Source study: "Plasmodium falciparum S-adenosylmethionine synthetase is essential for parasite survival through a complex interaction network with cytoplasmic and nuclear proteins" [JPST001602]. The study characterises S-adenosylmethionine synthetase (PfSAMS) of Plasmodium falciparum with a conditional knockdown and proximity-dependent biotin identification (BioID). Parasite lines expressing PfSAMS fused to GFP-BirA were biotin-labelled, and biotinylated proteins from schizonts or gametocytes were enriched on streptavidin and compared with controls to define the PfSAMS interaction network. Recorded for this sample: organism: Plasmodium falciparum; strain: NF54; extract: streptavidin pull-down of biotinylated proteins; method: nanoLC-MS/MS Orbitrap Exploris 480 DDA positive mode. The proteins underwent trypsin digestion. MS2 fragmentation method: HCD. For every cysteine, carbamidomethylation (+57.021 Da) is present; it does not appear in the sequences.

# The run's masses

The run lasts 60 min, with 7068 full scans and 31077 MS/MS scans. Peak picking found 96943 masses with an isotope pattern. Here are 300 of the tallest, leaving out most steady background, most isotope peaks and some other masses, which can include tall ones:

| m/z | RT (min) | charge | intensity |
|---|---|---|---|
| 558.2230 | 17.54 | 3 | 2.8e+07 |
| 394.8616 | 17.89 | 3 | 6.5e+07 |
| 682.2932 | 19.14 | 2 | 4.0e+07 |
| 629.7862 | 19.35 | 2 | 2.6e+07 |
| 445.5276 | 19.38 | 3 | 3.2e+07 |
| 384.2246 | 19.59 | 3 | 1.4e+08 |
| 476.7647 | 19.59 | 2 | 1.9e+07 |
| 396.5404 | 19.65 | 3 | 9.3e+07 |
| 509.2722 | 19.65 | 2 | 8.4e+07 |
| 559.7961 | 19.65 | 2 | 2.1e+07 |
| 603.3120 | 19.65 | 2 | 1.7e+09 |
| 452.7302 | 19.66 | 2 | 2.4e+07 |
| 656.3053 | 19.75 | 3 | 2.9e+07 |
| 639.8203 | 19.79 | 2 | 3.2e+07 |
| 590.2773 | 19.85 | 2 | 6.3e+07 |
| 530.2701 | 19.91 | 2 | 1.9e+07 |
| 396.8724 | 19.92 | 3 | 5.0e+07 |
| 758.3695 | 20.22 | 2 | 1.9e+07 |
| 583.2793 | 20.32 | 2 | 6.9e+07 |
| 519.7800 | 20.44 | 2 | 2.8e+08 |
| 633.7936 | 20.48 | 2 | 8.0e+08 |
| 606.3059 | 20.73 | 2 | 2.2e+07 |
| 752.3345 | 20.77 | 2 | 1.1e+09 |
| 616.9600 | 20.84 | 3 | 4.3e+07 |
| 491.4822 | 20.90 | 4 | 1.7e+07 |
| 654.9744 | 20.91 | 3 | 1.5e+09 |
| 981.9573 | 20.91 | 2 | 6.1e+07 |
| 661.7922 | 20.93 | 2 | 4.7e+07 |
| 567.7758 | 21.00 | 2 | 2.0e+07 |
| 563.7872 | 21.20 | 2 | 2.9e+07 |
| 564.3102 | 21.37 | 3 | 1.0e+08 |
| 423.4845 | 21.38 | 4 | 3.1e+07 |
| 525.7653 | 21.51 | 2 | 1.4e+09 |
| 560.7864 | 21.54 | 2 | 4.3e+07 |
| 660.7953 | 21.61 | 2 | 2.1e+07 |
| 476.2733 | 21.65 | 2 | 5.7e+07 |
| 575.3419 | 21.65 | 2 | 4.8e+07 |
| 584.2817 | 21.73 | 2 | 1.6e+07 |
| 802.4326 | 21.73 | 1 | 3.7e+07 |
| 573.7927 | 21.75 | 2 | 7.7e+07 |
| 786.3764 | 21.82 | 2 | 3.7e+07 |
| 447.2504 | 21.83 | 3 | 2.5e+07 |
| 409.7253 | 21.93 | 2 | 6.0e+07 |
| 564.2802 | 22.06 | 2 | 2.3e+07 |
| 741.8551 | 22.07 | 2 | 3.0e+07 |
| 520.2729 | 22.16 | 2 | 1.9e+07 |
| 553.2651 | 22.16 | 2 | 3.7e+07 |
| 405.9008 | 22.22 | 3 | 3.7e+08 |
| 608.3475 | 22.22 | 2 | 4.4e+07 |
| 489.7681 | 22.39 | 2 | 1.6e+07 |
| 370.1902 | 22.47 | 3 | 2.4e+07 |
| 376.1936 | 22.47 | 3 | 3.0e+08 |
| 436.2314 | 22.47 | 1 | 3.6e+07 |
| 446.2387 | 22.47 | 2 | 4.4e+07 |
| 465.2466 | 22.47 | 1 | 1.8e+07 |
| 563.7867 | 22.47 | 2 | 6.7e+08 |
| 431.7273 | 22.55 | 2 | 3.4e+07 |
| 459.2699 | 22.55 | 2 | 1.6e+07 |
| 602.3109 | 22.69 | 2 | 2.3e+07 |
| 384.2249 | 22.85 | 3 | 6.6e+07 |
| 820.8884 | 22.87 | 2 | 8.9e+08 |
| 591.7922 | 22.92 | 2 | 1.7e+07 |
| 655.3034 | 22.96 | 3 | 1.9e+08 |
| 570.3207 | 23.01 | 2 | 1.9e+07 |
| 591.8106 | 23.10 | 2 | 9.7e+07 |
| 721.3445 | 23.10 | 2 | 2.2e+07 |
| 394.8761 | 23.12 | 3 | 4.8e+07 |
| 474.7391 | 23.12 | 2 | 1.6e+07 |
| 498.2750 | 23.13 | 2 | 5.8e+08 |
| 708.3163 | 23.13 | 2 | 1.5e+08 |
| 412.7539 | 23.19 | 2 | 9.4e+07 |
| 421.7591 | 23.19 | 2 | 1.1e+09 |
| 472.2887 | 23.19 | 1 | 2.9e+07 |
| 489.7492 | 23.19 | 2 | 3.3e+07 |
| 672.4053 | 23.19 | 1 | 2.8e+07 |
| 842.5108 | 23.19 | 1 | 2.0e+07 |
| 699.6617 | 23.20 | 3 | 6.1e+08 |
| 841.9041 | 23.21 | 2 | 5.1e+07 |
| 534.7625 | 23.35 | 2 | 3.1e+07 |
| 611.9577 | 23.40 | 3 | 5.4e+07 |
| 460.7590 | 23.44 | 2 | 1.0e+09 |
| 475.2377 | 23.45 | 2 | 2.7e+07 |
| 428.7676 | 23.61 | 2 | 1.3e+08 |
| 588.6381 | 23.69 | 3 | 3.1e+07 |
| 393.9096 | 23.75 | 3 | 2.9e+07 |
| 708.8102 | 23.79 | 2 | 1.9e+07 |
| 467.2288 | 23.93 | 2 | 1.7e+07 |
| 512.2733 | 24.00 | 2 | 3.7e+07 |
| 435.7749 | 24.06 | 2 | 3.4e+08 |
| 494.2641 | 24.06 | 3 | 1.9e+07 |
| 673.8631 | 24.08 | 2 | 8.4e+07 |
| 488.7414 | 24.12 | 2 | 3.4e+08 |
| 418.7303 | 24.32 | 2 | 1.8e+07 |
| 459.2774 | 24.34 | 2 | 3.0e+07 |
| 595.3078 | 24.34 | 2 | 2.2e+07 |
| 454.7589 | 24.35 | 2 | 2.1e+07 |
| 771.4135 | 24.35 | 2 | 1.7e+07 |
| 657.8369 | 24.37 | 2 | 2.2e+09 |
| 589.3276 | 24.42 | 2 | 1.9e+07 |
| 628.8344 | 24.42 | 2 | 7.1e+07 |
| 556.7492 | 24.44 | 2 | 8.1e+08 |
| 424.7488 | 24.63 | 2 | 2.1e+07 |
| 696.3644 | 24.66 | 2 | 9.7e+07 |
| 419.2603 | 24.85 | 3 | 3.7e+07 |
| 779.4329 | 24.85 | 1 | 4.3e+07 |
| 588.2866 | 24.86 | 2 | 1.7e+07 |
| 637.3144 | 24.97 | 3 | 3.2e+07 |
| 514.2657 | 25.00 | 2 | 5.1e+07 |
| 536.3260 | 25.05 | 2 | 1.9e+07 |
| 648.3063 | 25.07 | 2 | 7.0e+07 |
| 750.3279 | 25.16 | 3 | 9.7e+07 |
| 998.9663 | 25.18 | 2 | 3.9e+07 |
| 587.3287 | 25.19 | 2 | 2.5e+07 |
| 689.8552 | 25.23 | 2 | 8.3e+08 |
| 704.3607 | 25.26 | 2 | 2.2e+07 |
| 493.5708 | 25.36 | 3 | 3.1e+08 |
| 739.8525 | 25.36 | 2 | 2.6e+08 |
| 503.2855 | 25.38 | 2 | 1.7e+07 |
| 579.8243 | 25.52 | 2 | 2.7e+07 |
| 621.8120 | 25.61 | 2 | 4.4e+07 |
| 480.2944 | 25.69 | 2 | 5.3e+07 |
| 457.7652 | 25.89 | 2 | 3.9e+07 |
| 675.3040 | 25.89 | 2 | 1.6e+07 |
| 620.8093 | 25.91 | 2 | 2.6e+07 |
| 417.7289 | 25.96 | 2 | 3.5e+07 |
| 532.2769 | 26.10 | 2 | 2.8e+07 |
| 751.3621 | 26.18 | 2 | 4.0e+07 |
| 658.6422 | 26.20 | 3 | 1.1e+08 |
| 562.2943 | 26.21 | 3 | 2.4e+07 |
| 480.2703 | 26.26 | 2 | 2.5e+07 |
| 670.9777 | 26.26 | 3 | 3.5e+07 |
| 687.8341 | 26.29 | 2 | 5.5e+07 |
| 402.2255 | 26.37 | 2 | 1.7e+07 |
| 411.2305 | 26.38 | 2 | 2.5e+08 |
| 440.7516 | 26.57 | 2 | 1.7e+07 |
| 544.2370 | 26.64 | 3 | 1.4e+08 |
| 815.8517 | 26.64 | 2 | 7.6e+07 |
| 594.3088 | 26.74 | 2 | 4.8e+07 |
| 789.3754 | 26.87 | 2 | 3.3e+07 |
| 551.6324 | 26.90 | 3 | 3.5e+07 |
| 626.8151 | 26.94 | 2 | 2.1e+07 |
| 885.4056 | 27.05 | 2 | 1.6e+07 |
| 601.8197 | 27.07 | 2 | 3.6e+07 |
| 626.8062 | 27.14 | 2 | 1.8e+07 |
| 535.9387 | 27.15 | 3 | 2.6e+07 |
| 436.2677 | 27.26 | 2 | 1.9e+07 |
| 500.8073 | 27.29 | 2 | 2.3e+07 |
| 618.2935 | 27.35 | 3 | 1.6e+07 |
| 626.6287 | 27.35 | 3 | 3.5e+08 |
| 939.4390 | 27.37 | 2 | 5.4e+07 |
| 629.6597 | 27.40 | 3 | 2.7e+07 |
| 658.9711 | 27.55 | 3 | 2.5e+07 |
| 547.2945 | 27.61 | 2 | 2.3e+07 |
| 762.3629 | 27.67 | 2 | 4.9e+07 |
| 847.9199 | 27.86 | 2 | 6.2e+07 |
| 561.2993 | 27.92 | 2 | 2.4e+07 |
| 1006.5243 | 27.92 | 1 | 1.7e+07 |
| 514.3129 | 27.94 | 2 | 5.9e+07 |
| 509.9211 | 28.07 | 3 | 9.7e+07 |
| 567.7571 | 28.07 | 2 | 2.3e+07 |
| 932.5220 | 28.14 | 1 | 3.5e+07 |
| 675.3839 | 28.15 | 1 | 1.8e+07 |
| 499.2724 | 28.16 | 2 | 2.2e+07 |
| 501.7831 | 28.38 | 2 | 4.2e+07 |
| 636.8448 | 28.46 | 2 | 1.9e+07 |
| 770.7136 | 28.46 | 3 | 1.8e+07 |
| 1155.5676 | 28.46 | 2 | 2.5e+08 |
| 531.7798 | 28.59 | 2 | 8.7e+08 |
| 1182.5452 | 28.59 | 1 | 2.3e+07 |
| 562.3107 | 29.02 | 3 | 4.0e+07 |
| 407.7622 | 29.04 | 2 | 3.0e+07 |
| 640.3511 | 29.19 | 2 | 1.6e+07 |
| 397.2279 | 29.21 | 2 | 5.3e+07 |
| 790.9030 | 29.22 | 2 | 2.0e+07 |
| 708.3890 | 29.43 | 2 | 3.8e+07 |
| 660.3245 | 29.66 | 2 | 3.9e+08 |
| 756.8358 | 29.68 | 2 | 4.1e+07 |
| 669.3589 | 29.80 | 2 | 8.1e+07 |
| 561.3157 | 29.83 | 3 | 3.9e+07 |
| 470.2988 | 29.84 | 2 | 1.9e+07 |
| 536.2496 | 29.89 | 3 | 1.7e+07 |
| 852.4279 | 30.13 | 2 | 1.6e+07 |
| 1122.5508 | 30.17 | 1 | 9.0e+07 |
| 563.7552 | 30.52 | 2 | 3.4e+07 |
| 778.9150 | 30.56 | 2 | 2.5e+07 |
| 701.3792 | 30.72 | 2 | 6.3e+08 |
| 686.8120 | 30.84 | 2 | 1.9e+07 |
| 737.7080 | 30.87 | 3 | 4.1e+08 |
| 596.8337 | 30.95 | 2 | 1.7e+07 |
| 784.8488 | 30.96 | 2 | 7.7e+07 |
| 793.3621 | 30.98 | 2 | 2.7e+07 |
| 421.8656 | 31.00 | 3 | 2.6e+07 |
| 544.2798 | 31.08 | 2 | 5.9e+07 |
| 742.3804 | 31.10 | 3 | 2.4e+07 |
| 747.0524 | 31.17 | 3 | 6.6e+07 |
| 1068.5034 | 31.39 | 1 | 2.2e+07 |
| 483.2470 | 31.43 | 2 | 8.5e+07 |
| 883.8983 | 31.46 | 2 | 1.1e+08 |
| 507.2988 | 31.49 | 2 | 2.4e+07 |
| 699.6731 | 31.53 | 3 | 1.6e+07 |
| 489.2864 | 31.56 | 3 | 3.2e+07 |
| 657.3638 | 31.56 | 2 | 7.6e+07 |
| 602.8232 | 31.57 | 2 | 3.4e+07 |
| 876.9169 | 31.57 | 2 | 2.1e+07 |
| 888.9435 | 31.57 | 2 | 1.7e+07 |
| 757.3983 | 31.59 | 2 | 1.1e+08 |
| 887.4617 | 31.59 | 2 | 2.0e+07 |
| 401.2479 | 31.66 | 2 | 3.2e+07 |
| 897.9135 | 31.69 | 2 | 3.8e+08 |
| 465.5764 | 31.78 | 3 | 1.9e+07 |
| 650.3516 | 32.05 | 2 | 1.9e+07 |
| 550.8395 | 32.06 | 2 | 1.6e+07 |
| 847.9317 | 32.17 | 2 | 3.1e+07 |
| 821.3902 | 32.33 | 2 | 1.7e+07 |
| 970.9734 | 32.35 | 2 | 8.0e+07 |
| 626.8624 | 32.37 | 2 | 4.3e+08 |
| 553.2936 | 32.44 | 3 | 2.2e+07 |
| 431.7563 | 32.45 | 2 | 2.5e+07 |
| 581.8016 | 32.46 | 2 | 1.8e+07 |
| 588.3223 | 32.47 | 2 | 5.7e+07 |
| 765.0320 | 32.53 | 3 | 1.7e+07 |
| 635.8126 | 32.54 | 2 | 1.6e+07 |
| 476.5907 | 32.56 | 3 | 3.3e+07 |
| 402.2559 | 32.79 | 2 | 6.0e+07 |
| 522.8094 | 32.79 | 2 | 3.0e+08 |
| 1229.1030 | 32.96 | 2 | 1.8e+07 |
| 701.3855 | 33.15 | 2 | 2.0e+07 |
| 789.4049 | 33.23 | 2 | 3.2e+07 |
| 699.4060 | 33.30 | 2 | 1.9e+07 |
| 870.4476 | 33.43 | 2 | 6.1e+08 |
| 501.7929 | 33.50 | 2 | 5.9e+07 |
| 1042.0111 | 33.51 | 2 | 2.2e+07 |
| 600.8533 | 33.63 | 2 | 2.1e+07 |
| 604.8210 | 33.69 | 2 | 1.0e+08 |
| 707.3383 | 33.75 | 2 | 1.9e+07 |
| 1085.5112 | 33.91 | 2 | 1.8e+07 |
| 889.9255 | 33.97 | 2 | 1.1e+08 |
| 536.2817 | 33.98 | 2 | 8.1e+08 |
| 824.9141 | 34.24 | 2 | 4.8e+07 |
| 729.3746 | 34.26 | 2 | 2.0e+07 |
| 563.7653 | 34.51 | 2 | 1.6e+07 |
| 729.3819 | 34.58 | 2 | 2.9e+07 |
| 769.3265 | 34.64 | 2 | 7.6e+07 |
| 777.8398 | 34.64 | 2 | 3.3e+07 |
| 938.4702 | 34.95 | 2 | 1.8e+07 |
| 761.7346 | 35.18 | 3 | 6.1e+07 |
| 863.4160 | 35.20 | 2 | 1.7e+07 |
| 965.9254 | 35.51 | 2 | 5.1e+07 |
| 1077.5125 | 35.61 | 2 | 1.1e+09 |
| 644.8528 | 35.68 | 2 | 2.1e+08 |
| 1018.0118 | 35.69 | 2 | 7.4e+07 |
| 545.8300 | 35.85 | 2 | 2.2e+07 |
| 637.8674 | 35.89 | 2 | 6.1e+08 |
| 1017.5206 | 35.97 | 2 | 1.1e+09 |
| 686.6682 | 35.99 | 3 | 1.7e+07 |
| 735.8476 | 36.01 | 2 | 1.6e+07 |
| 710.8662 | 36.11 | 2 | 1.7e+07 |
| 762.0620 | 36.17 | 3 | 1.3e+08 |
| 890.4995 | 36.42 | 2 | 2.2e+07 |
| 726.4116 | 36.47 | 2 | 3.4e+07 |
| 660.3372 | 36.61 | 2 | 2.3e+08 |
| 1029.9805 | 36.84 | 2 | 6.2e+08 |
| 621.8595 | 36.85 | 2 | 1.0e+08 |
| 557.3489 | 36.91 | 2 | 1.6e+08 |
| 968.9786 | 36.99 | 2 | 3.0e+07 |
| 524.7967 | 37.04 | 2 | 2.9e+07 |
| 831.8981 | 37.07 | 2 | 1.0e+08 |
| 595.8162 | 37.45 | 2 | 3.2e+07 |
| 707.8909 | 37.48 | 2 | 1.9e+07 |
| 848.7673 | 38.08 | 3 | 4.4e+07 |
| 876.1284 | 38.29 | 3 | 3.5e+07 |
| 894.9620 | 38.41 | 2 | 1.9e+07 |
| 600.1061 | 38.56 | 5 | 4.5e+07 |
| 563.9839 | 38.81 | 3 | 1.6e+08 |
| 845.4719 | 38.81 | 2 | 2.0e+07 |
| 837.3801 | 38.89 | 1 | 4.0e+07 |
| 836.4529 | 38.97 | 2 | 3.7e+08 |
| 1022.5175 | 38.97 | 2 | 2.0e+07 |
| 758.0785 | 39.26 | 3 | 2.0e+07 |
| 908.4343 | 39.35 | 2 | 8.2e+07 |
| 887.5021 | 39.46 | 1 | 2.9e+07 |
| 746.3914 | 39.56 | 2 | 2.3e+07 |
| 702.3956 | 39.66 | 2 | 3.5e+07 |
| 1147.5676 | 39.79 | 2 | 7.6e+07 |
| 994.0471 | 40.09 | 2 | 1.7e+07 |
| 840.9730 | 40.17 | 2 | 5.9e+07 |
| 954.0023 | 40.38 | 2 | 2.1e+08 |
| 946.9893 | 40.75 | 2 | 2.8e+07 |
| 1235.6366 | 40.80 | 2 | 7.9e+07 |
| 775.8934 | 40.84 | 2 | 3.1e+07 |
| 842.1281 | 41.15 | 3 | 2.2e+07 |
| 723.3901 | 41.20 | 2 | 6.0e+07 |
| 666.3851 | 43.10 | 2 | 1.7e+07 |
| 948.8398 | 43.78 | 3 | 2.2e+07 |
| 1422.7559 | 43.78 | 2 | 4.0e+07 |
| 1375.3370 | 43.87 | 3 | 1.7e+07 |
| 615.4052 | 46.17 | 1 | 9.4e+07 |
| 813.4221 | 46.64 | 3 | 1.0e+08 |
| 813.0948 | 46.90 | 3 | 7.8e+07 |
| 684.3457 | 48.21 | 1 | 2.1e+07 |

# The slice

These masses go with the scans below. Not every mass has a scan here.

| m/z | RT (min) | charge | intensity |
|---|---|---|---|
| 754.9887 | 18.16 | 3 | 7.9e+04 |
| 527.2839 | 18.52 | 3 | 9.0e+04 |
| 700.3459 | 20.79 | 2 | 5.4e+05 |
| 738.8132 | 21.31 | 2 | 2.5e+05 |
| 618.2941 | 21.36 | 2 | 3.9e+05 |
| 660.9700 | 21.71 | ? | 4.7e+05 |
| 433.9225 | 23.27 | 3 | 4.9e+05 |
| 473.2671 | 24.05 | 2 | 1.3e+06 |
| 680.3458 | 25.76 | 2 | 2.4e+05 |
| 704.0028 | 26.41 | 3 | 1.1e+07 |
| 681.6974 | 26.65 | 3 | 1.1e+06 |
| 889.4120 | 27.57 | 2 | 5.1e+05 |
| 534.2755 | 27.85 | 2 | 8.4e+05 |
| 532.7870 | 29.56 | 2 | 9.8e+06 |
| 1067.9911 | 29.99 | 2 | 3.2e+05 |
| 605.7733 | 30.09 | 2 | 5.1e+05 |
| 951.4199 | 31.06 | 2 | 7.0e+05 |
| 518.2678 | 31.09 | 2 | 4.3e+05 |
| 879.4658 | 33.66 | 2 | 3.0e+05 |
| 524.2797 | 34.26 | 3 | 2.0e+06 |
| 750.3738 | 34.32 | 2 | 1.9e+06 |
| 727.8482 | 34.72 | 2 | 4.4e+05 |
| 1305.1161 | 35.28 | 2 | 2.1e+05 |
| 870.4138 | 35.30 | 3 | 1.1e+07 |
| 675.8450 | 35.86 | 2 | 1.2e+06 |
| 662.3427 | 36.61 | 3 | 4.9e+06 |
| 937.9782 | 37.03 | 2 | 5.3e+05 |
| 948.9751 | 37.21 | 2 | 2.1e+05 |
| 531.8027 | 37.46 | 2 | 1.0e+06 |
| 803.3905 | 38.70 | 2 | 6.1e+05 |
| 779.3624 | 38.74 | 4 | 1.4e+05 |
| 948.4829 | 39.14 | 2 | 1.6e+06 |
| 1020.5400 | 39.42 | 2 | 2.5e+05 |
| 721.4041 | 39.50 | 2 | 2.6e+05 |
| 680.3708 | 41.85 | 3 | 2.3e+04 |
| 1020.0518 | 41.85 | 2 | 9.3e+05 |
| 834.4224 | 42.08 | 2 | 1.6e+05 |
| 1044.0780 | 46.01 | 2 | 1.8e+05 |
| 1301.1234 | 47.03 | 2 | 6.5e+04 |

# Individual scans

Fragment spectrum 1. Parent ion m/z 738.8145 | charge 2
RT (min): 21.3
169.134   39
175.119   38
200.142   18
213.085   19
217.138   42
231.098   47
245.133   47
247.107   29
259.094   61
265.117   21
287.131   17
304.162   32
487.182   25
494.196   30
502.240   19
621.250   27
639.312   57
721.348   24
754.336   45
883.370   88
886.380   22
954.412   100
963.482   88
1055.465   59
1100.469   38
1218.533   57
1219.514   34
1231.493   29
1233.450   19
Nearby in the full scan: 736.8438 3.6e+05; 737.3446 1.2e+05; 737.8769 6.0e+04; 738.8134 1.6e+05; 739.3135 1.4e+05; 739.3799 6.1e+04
Peptide: EEYTAEDTFSER (confident)
Fragment ions: y1 at 175.119 | y2 at 304.162 | y5 at 639.312 | y6 at 754.336 | y7 at 883.370 | y8 at 954.412 | y9 at 1055.465 | y10 at 1218.533 | b2 at 259.094 | y2-NH3 at 287.131 | a2 at 231.098 | internal YT-H2O at 247.107 | internal YT at 265.117

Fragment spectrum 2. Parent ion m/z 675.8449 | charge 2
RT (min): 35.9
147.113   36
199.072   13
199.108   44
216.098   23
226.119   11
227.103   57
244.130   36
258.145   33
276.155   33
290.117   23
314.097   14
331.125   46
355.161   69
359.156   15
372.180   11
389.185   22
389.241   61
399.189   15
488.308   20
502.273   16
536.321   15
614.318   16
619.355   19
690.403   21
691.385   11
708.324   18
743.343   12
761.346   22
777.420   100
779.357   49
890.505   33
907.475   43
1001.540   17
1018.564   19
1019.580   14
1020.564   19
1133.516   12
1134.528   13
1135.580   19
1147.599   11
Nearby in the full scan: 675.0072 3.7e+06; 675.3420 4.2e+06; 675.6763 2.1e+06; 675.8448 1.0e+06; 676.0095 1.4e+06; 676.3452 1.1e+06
Peptide: TNDIEELFLEK (confident)
Fragment ions: y1 at 147.113 | y2 at 276.155 | y3 at 389.241 | y7 at 907.475 | y8 at 1020.564 | y9 at 1135.580 | b2 at 216.098 | b3 at 331.125 | y2-H2O at 258.145 | y8-NH3++ at 502.273 | b2-NH3 at 199.072 | b3-NH3 at 314.097
Apparently also in the isolation window: DKDTTFAPEQISAMVLEK [z=3] - b2 at 244.130 | b3 at 359.156 | y4 at 488.308 | b6 at 708.324 | y7 at 777.420 | b7 at 779.357 | y8 at 890.505 | y9 at 1018.564 | b10 at 1133.516 | y10 at 1147.599

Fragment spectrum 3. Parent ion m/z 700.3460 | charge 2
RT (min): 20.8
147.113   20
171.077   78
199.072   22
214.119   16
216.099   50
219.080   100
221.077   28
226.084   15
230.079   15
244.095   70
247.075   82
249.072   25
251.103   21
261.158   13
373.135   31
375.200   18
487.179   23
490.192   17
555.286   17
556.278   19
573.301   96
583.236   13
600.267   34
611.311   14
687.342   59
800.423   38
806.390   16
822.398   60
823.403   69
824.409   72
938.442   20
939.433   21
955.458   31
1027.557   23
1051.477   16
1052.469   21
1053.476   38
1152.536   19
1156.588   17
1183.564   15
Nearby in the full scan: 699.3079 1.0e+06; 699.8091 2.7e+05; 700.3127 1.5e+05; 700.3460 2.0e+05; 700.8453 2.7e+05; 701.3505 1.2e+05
Peptide: NEENLINPTNNK (confident)
Fragment ions: y1 at 147.113 | y2 at 261.158 | y3 at 375.200 | y5 at 573.301 | y6 at 687.342 | y7 at 800.423 | y9 at 1027.557 | y10 at 1156.588 | b2 at 244.095 | b3 at 373.135 | b4 at 487.179 | b5 at 600.267 | y5-H2O at 555.286 | y5-NH3 at 556.278 | b2-H2O at 226.084 | b5-NH3 at 583.236 | a2 at 216.099

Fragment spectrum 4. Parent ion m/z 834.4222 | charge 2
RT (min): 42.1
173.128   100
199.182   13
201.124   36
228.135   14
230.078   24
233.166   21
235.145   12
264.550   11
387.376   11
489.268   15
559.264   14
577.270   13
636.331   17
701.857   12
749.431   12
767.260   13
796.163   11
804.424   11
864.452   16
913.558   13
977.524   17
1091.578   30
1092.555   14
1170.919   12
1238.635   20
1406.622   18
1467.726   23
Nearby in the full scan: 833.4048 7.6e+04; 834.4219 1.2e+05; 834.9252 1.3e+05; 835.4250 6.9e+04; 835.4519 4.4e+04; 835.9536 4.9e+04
Peptide: SINDFNLDIFNIDK (confident)
Fragment ions: y4 at 489.268 | y5 at 636.331 | y6 at 749.431 | y7 at 864.452 | y8 at 977.524 | y9 at 1091.578 | y10 at 1238.635 | y12 at 1467.726 | b2 at 201.124 | b5 at 577.270 | a2 at 173.128 | internal IN at 228.135 | internal ND at 230.078

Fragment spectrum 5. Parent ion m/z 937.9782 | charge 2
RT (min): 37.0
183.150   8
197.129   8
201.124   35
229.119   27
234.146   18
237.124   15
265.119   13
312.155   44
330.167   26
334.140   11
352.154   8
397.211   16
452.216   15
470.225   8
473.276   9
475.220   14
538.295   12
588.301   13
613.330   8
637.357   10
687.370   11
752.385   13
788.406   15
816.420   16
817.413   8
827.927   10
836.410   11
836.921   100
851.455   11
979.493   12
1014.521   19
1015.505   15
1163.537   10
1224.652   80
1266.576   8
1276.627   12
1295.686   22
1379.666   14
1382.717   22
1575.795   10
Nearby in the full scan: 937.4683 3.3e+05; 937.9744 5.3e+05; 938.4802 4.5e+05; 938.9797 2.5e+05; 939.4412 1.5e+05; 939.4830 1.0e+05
Peptide: DLTYSAPIYVDVEYVK (confident)
Fragment ions: y4 at 538.295 | y5 at 637.357 | y6 at 752.385 | y7 at 851.455 | y8 at 1014.521 | y10 at 1224.652 | y11 at 1295.686 | y12 at 1382.717 | b2 at 229.119 | b3 at 330.167 | b3-H2O at 312.155 | b4-H2O at 475.220 | a2 at 201.124 | internal TY-CO at 237.124 | internal TY at 265.119 | internal TYS-H2O at 334.140 | internal TYS at 352.154 | internal PIYV at 473.276 | internal PIYVD at 588.301 | internal PIYVDV at 687.370

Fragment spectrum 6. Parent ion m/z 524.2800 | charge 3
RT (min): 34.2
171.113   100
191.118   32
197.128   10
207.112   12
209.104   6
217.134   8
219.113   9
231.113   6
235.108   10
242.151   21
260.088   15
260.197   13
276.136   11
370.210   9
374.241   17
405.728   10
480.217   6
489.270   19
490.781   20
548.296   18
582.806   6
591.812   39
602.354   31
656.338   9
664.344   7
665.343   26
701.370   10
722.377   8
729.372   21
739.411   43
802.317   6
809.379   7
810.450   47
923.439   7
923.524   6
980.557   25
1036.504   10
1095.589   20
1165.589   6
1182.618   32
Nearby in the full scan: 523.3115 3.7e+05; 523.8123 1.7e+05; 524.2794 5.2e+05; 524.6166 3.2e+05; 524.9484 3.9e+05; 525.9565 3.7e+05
Peptide: LGHVTGLDLASLCSK (doubtful) or ELFHLNNTQVDIK (doubtful)
Fragment ions, taking the likeliest candidate: y11++ at 582.806 | y14++ at 729.372 | b2 at 171.113 | b10++ at 489.270

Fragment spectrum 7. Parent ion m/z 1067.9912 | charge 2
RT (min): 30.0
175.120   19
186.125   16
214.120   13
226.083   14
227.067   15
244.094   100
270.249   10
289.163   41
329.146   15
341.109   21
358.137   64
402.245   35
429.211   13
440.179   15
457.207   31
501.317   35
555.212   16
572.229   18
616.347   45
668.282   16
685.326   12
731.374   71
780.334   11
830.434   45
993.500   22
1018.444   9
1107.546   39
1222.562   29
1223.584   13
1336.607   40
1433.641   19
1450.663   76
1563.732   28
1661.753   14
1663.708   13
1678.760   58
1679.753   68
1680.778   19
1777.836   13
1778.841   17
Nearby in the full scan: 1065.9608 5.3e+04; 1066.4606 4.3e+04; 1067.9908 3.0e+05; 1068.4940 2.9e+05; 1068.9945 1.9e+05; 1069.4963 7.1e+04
Peptide: DQNVDLNNDNYVDDVINR (confident)
Fragment ions: y1 at 175.120 | y2 at 289.163 | y3 at 402.245 | y4 at 501.317 | y5 at 616.347 | y6 at 731.374 | y7 at 830.434 | y8 at 993.500 | y9 at 1107.546 | y10 at 1222.562 | y11 at 1336.607 | y12 at 1450.663 | y13 at 1563.732 | y14 at 1678.760 | y15 at 1777.836 | b2 at 244.094 | b3 at 358.137 | b4 at 457.207 | b5 at 572.229 | b6 at 685.326 | y12-NH3 at 1433.641 | y14-NH3 at 1661.753 | b2-H2O at 226.083 | b2-NH3 at 227.067 | b3-NH3 at 341.109 | b4-NH3 at 440.179 | b5-NH3 at 555.212 | b6-NH3 at 668.282 | a4 at 429.211 | internal NV-CO at 186.125 | internal NV at 214.120 | internal NVD at 329.146 | y14 isotope at 1679.753 | y15 isotope at 1778.841

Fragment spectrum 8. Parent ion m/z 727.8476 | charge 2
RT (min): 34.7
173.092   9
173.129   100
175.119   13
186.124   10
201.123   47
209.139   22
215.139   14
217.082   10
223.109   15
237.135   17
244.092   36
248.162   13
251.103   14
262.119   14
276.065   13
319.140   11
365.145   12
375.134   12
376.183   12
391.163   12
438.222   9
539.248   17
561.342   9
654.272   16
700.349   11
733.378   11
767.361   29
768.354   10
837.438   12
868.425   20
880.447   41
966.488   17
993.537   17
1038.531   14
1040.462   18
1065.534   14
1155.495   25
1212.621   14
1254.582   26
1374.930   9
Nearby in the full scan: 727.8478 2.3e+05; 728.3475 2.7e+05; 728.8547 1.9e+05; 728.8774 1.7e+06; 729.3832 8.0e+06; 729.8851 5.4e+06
Peptide: SIVDCILDYNDK (confident)
Fragment ions: y3 at 376.183 | y4 at 539.248 | y5 at 654.272 | y6 at 767.361 | y7 at 880.447 | y8 at 1040.462 | y9 at 1155.495 | y10 at 1254.582 | b2 at 201.123 | a2 at 173.129 | internal DC at 276.065 | internal VDC at 375.134

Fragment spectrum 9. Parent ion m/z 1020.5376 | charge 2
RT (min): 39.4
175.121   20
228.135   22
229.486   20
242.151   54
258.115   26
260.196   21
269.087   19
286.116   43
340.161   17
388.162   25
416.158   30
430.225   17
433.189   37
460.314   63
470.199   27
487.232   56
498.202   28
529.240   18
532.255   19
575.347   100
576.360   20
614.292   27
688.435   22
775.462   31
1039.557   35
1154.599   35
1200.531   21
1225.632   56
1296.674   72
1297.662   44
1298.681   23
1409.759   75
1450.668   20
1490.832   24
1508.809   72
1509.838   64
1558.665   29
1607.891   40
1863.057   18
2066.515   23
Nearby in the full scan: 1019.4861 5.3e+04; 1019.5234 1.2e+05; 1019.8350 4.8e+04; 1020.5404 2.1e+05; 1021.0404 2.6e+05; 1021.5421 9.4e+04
Peptide: GNNFVVLAADTYSIN(deam)SIIK (confident)
Fragment ions: y2 at 260.196 | y4 at 460.314 | y5 at 575.347 | y6 at 688.435 | y7 at 775.462 | y9 at 1039.557 | y10 at 1154.599 | y11 at 1225.632 | y12 at 1296.674 | y13 at 1409.759 | y14 at 1508.809 | y15 at 1607.891 | b3 at 286.116 | b4 at 433.189 | b5 at 532.255 | y14-H2O at 1490.832 | b3-NH3 at 269.087 | b4-NH3 at 416.158 | b6-NH3 at 614.292 | a3 at 258.115

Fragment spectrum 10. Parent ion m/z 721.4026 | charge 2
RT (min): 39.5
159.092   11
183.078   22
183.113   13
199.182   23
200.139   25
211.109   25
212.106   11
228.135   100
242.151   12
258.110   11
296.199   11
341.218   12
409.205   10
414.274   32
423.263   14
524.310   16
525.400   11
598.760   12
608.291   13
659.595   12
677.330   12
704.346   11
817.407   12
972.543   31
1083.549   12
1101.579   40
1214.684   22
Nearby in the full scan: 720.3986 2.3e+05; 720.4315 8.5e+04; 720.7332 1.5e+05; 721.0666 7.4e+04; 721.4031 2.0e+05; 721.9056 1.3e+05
Peptide: INIESFTLTYIK (fairly confident)
Fragment ions: y3 at 423.263 | y4 at 524.310 | y8 at 972.543 | y9 at 1101.579 | y10 at 1214.684 | b2 at 228.135 | b3 at 341.218 | b2-NH3 at 211.109 | a2 at 200.139

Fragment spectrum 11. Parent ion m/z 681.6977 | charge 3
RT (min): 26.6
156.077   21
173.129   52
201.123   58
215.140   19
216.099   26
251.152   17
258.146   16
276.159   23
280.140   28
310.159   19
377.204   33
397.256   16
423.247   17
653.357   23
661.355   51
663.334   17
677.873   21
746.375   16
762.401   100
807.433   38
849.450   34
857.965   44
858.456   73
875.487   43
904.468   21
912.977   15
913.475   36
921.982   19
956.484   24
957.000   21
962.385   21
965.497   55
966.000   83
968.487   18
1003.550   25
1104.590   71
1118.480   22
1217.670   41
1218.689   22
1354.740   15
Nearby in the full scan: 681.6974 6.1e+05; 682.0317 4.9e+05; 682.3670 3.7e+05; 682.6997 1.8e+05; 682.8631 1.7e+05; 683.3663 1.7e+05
Peptide: ISQTATSHLTQITGNLTEK (confident)
Fragment ions: y2 at 276.159 | y3 at 377.204 | y6 at 661.355 | y7 at 762.401 | y8 at 875.487 | y9 at 1003.550 | y10 at 1104.590 | y11 at 1217.670 | y12 at 1354.740 | y12++ at 677.873 | y15++ at 807.433 | y16++ at 857.965 | y17++ at 921.982 | y18++ at 965.497 | b2 at 201.123 | y2-H2O at 258.146 | y8-NH3 at 858.456 | y16-NH3++ at 849.450 | y17-H2O++ at 912.977 | y17-NH3++ at 913.475 | y18-H2O++ at 956.484 | y18-NH3++ at 957.000 | a2 at 173.129 | internal LT at 215.140 | internal SQ at 216.099 | internal HL at 251.152 | y18++ isotope at 966.000

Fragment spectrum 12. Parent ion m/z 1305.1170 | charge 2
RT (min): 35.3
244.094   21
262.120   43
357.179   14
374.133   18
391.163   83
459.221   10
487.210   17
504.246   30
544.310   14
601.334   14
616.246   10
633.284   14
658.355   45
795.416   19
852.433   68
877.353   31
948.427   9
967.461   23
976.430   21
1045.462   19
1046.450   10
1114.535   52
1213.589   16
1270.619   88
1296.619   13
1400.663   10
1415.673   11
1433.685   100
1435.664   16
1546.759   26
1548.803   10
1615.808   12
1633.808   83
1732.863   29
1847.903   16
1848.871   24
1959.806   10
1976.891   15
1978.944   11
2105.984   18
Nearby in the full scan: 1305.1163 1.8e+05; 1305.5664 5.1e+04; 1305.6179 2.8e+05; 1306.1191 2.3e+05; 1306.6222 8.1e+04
Peptide: FNEIEEDVSIYGVFDGHGGPNVSK (confident)
Fragment ions: y5 at 544.310 | y6 at 601.334 | y7 at 658.355 | y8 at 795.416 | y9 at 852.433 | y10 at 967.461 | y11 at 1114.535 | y12 at 1213.589 | y13 at 1270.619 | y14 at 1433.685 | y15 at 1546.759 | y16 at 1633.808 | y17 at 1732.863 | y18 at 1847.903 | y20 at 2105.984 | b2 at 262.120 | b3 at 391.163 | b4 at 504.246 | b5 at 633.284 | b7 at 877.353 | b8 at 976.430 | y14-H2O at 1415.673 | y16-H2O at 1615.808 | b3-NH3 at 374.133 | b9-H2O at 1045.462 | b9-NH3 at 1046.450 | precursor-NH3++ at 1296.619 | internal NE at 244.094 | internal NEI at 357.179

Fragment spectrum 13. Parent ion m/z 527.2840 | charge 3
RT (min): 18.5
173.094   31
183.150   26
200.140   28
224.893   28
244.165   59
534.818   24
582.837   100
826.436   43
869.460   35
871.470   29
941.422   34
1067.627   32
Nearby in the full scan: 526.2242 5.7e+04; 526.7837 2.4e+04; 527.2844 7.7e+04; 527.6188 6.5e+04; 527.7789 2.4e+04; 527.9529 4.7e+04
Peptide: EATNPPVIQEEKPK (tentative)
Fragment ions: y2 at 244.165 | y9 at 1067.627 | y10++ at 582.837 | a2 at 173.094

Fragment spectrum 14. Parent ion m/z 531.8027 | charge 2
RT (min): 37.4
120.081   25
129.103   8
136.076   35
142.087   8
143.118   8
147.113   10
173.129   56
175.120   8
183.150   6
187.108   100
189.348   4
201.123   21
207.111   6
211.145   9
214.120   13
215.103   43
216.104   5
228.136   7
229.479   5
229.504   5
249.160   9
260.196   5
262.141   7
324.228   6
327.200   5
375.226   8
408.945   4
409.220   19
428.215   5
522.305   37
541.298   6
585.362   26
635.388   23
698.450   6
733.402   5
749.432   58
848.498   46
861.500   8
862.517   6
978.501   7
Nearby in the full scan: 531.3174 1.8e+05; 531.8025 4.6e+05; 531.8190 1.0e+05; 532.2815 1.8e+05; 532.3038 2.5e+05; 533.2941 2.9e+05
Peptide: DVVNLLSFR (confident)
Fragment ions: y1 at 175.120 | y3 at 409.220 | y4 at 522.305 | y5 at 635.388 | y6 at 749.432 | y7 at 848.498 | b2 at 215.103 | b4 at 428.215 | b5 at 541.298 | a2 at 187.108 | internal LS-CO at 173.129 | internal LS at 201.123 | internal VN at 214.120 | internal NL at 228.136 | Imm-F at 120.081 | b2 isotope at 216.104

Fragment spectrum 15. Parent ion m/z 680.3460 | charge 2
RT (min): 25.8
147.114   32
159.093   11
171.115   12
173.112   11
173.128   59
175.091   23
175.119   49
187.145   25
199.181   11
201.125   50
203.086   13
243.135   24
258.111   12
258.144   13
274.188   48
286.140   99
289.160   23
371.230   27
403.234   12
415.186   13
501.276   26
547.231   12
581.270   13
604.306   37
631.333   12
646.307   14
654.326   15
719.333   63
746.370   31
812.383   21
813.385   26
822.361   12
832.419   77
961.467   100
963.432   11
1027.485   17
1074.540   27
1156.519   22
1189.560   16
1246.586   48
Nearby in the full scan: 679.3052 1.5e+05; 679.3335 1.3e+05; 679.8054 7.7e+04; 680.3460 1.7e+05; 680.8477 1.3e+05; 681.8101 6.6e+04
Peptide: IGDIEIDSQDVR (confident)
Fragment ions: y1 at 175.119 | y2 at 274.188 | y5 at 604.306 | y6 at 719.333 | y7 at 832.419 | y8 at 961.467 | y9 at 1074.540 | y11 at 1246.586 | b2 at 171.115 | b3 at 286.140 | a3 at 258.144 | internal IE at 243.135 | internal GDIE at 415.186

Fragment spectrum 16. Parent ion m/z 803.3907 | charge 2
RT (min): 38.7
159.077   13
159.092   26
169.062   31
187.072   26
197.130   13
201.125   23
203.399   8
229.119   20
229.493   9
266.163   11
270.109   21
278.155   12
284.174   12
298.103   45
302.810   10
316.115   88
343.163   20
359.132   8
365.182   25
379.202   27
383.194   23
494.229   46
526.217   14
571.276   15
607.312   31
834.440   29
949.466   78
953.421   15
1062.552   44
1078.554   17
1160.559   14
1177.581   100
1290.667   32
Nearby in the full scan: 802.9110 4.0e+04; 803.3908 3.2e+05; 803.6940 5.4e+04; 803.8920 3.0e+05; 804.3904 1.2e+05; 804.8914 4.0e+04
Peptide: EGEIDIDNLIDTMK (confident)
Fragment ions: y2 at 278.155 | y3 at 379.202 | y4 at 494.229 | y5 at 607.312 | y7 at 834.440 | y8 at 949.466 | y9 at 1062.552 | y10 at 1177.581 | y11 at 1290.667 | b2 at 187.072 | b3 at 316.115 | y10-NH3 at 1160.559 | b2-H2O at 169.062 | b3-H2O at 298.103 | b5-H2O at 526.217 | a2 at 159.077 | internal ID-CO at 201.125 | internal ID at 229.119 | internal IDN at 343.163

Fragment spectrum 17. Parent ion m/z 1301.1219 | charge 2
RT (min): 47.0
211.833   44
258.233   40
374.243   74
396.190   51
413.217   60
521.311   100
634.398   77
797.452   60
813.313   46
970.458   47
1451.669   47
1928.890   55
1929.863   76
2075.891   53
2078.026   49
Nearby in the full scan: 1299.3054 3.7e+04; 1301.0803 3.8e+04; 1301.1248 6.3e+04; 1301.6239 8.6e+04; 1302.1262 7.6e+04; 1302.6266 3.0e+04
Peptide: LGNQLFSDFQDDNYFYLFNLK (fairly confident)
Fragment ions: y3 at 374.243 | y4 at 521.311 | y5 at 634.398 | y6 at 797.452 | y11 at 1451.669 | y15 at 1928.890 | b4 at 413.217 | b4-NH3 at 396.190

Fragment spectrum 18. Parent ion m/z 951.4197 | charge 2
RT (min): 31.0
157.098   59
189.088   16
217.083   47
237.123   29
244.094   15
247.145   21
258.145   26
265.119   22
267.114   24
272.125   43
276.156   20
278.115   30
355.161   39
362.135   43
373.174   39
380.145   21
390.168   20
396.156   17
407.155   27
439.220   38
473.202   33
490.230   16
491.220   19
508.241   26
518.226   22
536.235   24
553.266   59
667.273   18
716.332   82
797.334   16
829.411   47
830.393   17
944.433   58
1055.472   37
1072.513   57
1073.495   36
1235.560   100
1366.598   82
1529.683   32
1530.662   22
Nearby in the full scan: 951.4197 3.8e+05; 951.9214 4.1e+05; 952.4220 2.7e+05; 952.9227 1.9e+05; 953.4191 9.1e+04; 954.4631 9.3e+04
Peptide: GVDTYMYQDIYNYEK (confident)
Fragment ions: y2 at 276.156 | y3 at 439.220 | y4 at 553.266 | y5 at 716.332 | y6 at 829.411 | y7 at 944.433 | y8 at 1072.513 | y9 at 1235.560 | y10 at 1366.598 | y11 at 1529.683 | b2 at 157.098 | b3 at 272.125 | b4 at 373.174 | b5 at 536.235 | b6 at 667.273 | y2-H2O at 258.145 | y8-NH3 at 1055.472 | b4-H2O at 355.161 | b5-H2O at 518.226 | a5 at 508.241 | internal DT-CO at 189.088 | internal DT at 217.083 | internal TY-CO at 237.123 | internal QD at 244.094 | internal TY at 265.119 | internal YN at 278.115 | internal DTY-H2O at 362.135 | internal DTY at 380.145 | internal YQD at 407.155

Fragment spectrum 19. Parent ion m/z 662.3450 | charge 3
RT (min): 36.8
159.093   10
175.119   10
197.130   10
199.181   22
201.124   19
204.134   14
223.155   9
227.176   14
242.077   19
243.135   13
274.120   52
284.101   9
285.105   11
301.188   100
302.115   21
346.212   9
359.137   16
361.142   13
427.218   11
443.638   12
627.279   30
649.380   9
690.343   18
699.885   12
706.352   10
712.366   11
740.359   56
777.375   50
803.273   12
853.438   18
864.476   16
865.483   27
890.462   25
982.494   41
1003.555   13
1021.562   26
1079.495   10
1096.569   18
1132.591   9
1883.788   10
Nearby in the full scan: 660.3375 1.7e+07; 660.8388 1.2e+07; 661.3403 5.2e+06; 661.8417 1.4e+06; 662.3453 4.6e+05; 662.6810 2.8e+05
Peptide: HSISSDLIELISTNEQAK (fairly confident)
Fragment ions: y3 at 346.212 | y6 at 690.343 | y7 at 777.375 | y8 at 890.462 | y9 at 1003.555 | y10 at 1132.591 | b6 at 627.279 | b7 at 740.359 | b8 at 853.438 | b8++ at 427.218 | b9 at 982.494 | y2-NH3 at 201.124 | a7 at 712.366

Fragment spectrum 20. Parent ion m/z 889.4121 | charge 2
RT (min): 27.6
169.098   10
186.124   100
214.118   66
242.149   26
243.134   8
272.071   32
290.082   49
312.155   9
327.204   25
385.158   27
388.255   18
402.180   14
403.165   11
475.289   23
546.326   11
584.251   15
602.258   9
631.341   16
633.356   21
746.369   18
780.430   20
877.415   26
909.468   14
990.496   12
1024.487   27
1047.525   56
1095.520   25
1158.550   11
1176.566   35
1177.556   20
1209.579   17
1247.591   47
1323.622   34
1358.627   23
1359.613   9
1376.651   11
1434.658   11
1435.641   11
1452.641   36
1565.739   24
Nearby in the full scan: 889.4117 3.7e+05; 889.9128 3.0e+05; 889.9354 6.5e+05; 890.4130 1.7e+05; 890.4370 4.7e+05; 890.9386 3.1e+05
Peptide: ECLQAEGLMDNEQLK (confident)
Fragment ions: y3 at 388.255 | y5 at 631.341 | y6 at 746.369 | y7 at 877.415 | y8 at 990.496 | y9 at 1047.525 | y10 at 1176.566 | y11 at 1247.591 | b2 at 290.082 | b3 at 403.165 | b5 at 602.258 | y10-H2O at 1158.550 | y12-NH3 at 1358.627 | b2-H2O at 272.071 | b3-H2O at 385.158 | b5-H2O at 584.251 | internal LQ at 242.149 | internal CLQ at 402.180
Apparently also in the isolation window: NVIENNADEFSASLQK [z=2] - b2 at 214.118 | b3 at 327.204 | y4 at 475.289 | y5 at 546.326 | y6 at 633.356 | y7 at 780.430 | y8 at 909.468 | y11 at 1209.579 | y12 at 1323.622 | y14 at 1565.739

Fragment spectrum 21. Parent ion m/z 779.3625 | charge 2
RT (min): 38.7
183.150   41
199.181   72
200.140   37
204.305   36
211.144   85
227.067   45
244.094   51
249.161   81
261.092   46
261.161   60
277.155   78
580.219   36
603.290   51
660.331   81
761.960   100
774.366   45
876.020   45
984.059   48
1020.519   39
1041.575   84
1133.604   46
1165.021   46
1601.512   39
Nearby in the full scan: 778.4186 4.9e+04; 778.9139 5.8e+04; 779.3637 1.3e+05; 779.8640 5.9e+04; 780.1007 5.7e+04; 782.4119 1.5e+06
Peptide: no confident match

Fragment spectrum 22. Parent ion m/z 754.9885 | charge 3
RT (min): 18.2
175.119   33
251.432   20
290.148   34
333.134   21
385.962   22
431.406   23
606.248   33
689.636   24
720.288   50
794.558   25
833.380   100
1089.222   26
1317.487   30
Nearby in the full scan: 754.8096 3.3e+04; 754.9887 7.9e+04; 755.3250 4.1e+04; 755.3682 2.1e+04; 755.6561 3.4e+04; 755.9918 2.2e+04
Peptide: RGDATNDDNEDNIINSNDDR (fairly confident)
Fragment ions: y1 at 175.119 | y2 at 290.148 | y5 at 606.248 | y6 at 720.288 | y7 at 833.380 | b12 at 1317.487

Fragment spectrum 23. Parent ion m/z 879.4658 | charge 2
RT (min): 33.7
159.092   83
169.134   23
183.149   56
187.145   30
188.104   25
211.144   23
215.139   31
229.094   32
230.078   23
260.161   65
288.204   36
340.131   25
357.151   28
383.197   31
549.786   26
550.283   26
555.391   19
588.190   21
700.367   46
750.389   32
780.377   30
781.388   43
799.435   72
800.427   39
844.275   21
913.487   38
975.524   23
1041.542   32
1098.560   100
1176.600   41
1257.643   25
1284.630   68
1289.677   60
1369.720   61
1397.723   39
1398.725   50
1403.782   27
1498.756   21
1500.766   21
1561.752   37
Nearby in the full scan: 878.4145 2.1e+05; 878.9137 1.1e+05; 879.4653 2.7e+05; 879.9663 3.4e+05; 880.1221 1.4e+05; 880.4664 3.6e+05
Peptide: RVEESVVNQGWITLQ (confident)
Fragment ions: y2 at 260.161 | b6 at 700.367 | b7 at 799.435 | b8 at 913.487 | b9 at 1041.542 | b10 at 1098.560 | b10++ at 549.786 | b11 at 1284.630 | b12 at 1397.723 | b13 at 1498.756 | Imm-W at 159.092 | b10++ isotope at 550.283 | b12 isotope at 1398.725

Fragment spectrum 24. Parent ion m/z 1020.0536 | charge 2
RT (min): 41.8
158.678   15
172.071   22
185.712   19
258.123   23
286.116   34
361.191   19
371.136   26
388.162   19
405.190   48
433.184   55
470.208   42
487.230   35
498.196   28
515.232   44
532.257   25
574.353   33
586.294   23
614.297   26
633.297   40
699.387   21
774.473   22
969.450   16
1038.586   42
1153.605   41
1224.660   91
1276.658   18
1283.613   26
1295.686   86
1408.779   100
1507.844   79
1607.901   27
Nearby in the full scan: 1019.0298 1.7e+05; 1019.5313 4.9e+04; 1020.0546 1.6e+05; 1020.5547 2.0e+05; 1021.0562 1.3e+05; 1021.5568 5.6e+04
Against scan 9, the neutral mass is about 0.97 Da lighter. Shared peaks include that scan's b3, b4 and b5. Shifted by that mass: that scan's y9 to 1038.586, y10 to 1153.605, y11 to 1224.660, y12 to 1295.686, y13 to 1408.779.
Peptide: GNNFVVLAADTYSINSIIK (fairly confident)
Fragment ions: y5 at 574.353 | y7 at 774.473 | y9 at 1038.586 | y10 at 1153.605 | y11 at 1224.660 | y12 at 1295.686 | y13 at 1408.779 | y14 at 1507.844 | b2 at 172.071 | b3 at 286.116 | b4 at 433.184 | b5 at 532.257 | b5-NH3 at 515.232 | b6-NH3 at 614.297 | a3 at 258.123 | a4 at 405.190 | internal NFV at 361.191

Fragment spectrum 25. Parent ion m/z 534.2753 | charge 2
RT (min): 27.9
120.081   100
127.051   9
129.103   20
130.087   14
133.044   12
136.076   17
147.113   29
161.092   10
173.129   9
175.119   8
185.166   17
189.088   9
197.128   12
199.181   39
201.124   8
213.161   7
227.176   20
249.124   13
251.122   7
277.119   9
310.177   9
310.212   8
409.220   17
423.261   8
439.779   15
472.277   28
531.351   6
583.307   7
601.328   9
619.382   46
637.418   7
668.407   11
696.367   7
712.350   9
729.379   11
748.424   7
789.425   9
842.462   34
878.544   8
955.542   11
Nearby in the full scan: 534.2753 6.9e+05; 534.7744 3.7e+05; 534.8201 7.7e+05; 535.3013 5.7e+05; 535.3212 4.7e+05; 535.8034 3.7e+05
Peptide: GDFEPVLYK (confident)
Fragment ions: y1 at 147.113 | y2 at 310.177 | y3 at 423.261 | y5 at 619.382 | y6 at 748.424 | y1-H2O at 129.103 | y1-NH3 at 130.087 | internal PVL at 310.212 | Imm-F at 120.081 | Imm-Y at 136.076

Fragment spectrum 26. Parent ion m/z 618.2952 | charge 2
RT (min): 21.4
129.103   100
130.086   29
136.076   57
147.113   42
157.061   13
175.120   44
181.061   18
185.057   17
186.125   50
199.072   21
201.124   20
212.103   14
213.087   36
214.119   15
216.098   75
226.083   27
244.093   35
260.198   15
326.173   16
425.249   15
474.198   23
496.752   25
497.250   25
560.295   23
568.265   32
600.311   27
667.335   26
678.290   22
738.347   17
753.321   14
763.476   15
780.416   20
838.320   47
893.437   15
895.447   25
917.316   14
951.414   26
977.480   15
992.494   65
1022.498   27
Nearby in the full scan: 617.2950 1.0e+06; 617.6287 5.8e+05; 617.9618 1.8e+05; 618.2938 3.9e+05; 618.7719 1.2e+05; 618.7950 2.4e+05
Peptide: NEPDIVYEEK (confident)
Fragment ions: y1 at 147.113 | y4 at 568.265 | y5 at 667.335 | y6 at 780.416 | y7 at 895.447 | y8 at 992.494 | y8++ at 496.752 | b2 at 244.093 | y1-H2O at 129.103 | y1-NH3 at 130.086 | b2-H2O at 226.083 | a2 at 216.098 | internal PDI at 326.173 | Imm-Y at 136.076 | y8++ isotope at 497.250

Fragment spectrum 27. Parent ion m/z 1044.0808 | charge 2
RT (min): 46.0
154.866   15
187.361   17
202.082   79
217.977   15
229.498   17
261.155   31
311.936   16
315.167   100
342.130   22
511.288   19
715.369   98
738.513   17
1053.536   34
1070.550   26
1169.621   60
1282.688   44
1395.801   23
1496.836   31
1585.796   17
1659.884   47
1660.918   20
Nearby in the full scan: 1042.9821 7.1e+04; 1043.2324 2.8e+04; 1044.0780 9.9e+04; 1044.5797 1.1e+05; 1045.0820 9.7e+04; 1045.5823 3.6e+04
Peptide: SNLIYTLLVQNLPDEINK (confident)
Fragment ions: y2 at 261.155 | y6 at 715.369 | y9 at 1070.550 | y10 at 1169.621 | y11 at 1282.688 | y12 at 1395.801 | y13 at 1496.836 | y14 at 1659.884 | b2 at 202.082 | b3 at 315.167 | y9-NH3 at 1053.536 | internal PDE at 342.130

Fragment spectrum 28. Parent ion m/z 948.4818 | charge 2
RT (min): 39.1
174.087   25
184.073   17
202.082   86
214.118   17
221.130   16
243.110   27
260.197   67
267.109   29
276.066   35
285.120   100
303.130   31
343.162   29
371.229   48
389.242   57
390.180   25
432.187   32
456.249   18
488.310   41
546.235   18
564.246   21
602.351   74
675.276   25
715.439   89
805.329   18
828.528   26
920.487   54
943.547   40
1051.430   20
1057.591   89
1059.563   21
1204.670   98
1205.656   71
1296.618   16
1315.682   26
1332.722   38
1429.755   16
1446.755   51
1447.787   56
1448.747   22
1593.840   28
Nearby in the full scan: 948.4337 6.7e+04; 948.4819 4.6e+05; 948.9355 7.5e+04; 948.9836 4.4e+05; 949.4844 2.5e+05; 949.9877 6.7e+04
Peptide: NSTFNQFNDILNVELK (confident)
Fragment ions: y2 at 260.197 | y3 at 389.242 | y4 at 488.310 | y5 at 602.351 | y6 at 715.439 | y7 at 828.528 | y8 at 943.547 | y9 at 1057.591 | y10 at 1204.670 | y11 at 1332.722 | y12 at 1446.755 | y13 at 1593.840 | b2 at 202.082 | b3 at 303.130 | b5 at 564.246 | y3-H2O at 371.229 | y11-NH3 at 1315.682 | y12-NH3 at 1429.755 | b2-H2O at 184.073 | b3-H2O at 285.120 | b4-H2O at 432.187 | b5-H2O at 546.235 | b6-NH3 at 675.276 | b9-NH3 at 1051.430 | a2 at 174.087 | internal NV at 214.118 | internal NQ at 243.110 | internal NDI at 343.162 | internal FNQ at 390.180 | internal NDIL at 456.249

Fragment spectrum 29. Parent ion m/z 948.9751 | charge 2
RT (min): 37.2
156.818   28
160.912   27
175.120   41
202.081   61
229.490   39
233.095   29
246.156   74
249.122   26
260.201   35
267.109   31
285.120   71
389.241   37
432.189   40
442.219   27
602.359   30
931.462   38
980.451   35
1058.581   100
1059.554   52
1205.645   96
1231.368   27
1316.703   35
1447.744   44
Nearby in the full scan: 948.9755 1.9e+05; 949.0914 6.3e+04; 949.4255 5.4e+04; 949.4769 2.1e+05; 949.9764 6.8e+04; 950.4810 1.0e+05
Compared with scan 28, the neutral mass is about 0.99 Da heavier. Shared peaks include scan 28's b2, y2, y3 and y5. Shifted by that mass: scan 28's y9 to 1058.581, y10 to 1205.645, y12 to 1447.744.
Peptide: NSTFNQFN(deam)DILNVELK (leaning)
Fragment ions: y2 at 260.201 | y3 at 389.241 | y5 at 602.359 | y9 at 1058.581 | y10 at 1205.645 | y12 at 1447.744 | b2 at 202.081 | b3-H2O at 285.120 | b4-H2O at 432.189 | internal TF at 249.122

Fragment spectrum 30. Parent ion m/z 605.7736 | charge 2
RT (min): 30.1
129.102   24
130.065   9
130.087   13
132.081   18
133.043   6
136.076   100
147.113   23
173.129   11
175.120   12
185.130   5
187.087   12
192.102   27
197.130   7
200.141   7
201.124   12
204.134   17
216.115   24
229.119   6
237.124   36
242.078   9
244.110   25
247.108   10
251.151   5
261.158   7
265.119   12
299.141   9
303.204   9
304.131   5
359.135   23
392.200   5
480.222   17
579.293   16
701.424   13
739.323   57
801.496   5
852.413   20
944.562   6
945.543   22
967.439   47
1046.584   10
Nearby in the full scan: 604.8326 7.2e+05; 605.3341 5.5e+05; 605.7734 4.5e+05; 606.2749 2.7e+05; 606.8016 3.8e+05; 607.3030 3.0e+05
Peptide: GWDICVSSMR (confident)
Fragment ions: y1 at 175.120 | y4 at 480.222 | y5 at 579.293 | y6 at 739.323 | y7 at 852.413 | y8 at 967.439 | b2 at 244.110 | b3 at 359.135 | a2 at 216.115 | Imm-C(cam) at 133.043

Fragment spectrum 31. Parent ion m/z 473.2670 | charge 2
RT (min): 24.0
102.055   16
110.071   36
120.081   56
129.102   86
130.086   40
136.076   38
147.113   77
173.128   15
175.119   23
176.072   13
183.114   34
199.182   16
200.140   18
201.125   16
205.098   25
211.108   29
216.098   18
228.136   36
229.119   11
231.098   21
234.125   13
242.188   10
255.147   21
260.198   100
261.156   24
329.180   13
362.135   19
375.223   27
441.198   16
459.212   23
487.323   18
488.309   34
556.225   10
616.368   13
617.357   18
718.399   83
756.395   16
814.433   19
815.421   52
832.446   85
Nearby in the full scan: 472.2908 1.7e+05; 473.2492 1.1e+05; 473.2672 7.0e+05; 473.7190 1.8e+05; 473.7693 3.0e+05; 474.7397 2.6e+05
Peptide: INTEIDLK (confident)
Fragment ions: y1 at 147.113 | y2 at 260.198 | y3 at 375.223 | y4 at 488.309 | y5 at 617.357 | y6 at 718.399 | y7 at 832.446 | b2 at 228.136 | b3 at 329.180 | y1-H2O at 129.102 | y1-NH3 at 130.086 | y2-H2O at 242.188 | y7-H2O at 814.433 | y7-NH3 at 815.421 | b2-NH3 at 211.108 | b4-NH3 at 441.198 | a2 at 200.140 | internal ID-CO at 201.125 | internal NT at 216.098 | internal ID at 229.119 | internal TE at 231.098 | internal TEID at 459.212 | Imm-E at 102.055

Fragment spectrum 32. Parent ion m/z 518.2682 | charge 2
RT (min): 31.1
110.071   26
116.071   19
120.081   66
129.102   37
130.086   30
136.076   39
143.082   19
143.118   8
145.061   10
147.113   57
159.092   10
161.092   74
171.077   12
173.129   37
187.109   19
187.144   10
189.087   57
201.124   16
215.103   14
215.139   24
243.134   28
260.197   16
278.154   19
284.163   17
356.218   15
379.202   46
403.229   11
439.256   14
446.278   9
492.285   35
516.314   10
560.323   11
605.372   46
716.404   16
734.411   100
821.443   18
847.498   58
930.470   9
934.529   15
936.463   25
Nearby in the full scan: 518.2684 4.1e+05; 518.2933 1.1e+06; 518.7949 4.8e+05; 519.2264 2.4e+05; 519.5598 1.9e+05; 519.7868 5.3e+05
Peptide: VDNFNWLK (confident)
Fragment ions: y1 at 147.113 | y2 at 260.197 | y3 at 446.278 | y4 at 560.323 | y6 at 821.443 | y7 at 936.463 | b2 at 215.103 | y1-H2O at 129.102 | y1-NH3 at 130.086 | a2 at 187.109 | Imm-F at 120.081 | Imm-W at 159.092

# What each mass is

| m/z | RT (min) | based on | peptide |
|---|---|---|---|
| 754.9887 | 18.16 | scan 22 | RGDATNDDNEDNIINSNDDR |
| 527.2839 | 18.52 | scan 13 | EATNPPVIQEEKPK (uncertain) |
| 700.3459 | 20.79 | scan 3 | NEENLINPTNNK |
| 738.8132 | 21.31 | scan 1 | EEYTAEDTFSER |
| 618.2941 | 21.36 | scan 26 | NEPDIVYEEK |
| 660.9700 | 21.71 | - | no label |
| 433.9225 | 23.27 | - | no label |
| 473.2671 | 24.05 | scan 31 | INTEIDLK |
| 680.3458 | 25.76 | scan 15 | IGDIEIDSQDVR |
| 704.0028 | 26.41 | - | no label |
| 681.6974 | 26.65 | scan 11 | ISQTATSHLTQITGNLTEK |
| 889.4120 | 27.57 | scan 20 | ECLQAEGLMDNEQLK |
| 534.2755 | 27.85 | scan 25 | GDFEPVLYK |
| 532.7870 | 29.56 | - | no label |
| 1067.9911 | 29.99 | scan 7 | DQNVDLNNDNYVDDVINR |
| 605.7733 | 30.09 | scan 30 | GWDICVSSMR |
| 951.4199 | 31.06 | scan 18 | GVDTYMYQDIYNYEK |
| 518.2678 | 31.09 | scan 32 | VDNFNWLK |
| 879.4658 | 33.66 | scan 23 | RVEESVVNQGWITLQ |
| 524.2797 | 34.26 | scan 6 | LGHVTGLDLASLCSK (only a guess) |
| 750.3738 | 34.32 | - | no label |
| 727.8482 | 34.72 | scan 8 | SIVDCILDYNDK |
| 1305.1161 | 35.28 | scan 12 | FNEIEEDVSIYGVFDGHGGPNVSK |
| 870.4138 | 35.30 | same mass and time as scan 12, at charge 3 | FNEIEEDVSIYGVFDGHGGPNVSK |
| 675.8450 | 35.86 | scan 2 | TNDIEELFLEK |
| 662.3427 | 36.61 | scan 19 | HSISSDLIELISTNEQAK |
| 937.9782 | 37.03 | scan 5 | DLTYSAPIYVDVEYVK |
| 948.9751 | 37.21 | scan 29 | NSTFNQFN(deam)DILNVELK (uncertain) |
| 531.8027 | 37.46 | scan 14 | DVVNLLSFR |
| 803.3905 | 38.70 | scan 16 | EGEIDIDNLIDTMK |
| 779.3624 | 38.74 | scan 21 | no label |
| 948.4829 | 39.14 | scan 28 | NSTFNQFNDILNVELK |
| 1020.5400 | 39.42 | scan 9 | GNNFVVLAADTYSIN(deam)SIIK |
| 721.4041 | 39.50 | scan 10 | INIESFTLTYIK |
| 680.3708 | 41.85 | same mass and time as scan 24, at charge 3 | GNNFVVLAADTYSINSIIK |
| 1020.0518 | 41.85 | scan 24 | GNNFVVLAADTYSINSIIK |
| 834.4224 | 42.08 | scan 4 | SINDFNLDIFNIDK |
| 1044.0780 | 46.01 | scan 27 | SNLIYTLLVQNLPDEINK |
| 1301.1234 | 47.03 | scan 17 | LGNQLFSDFQDDNYFYLFNLK |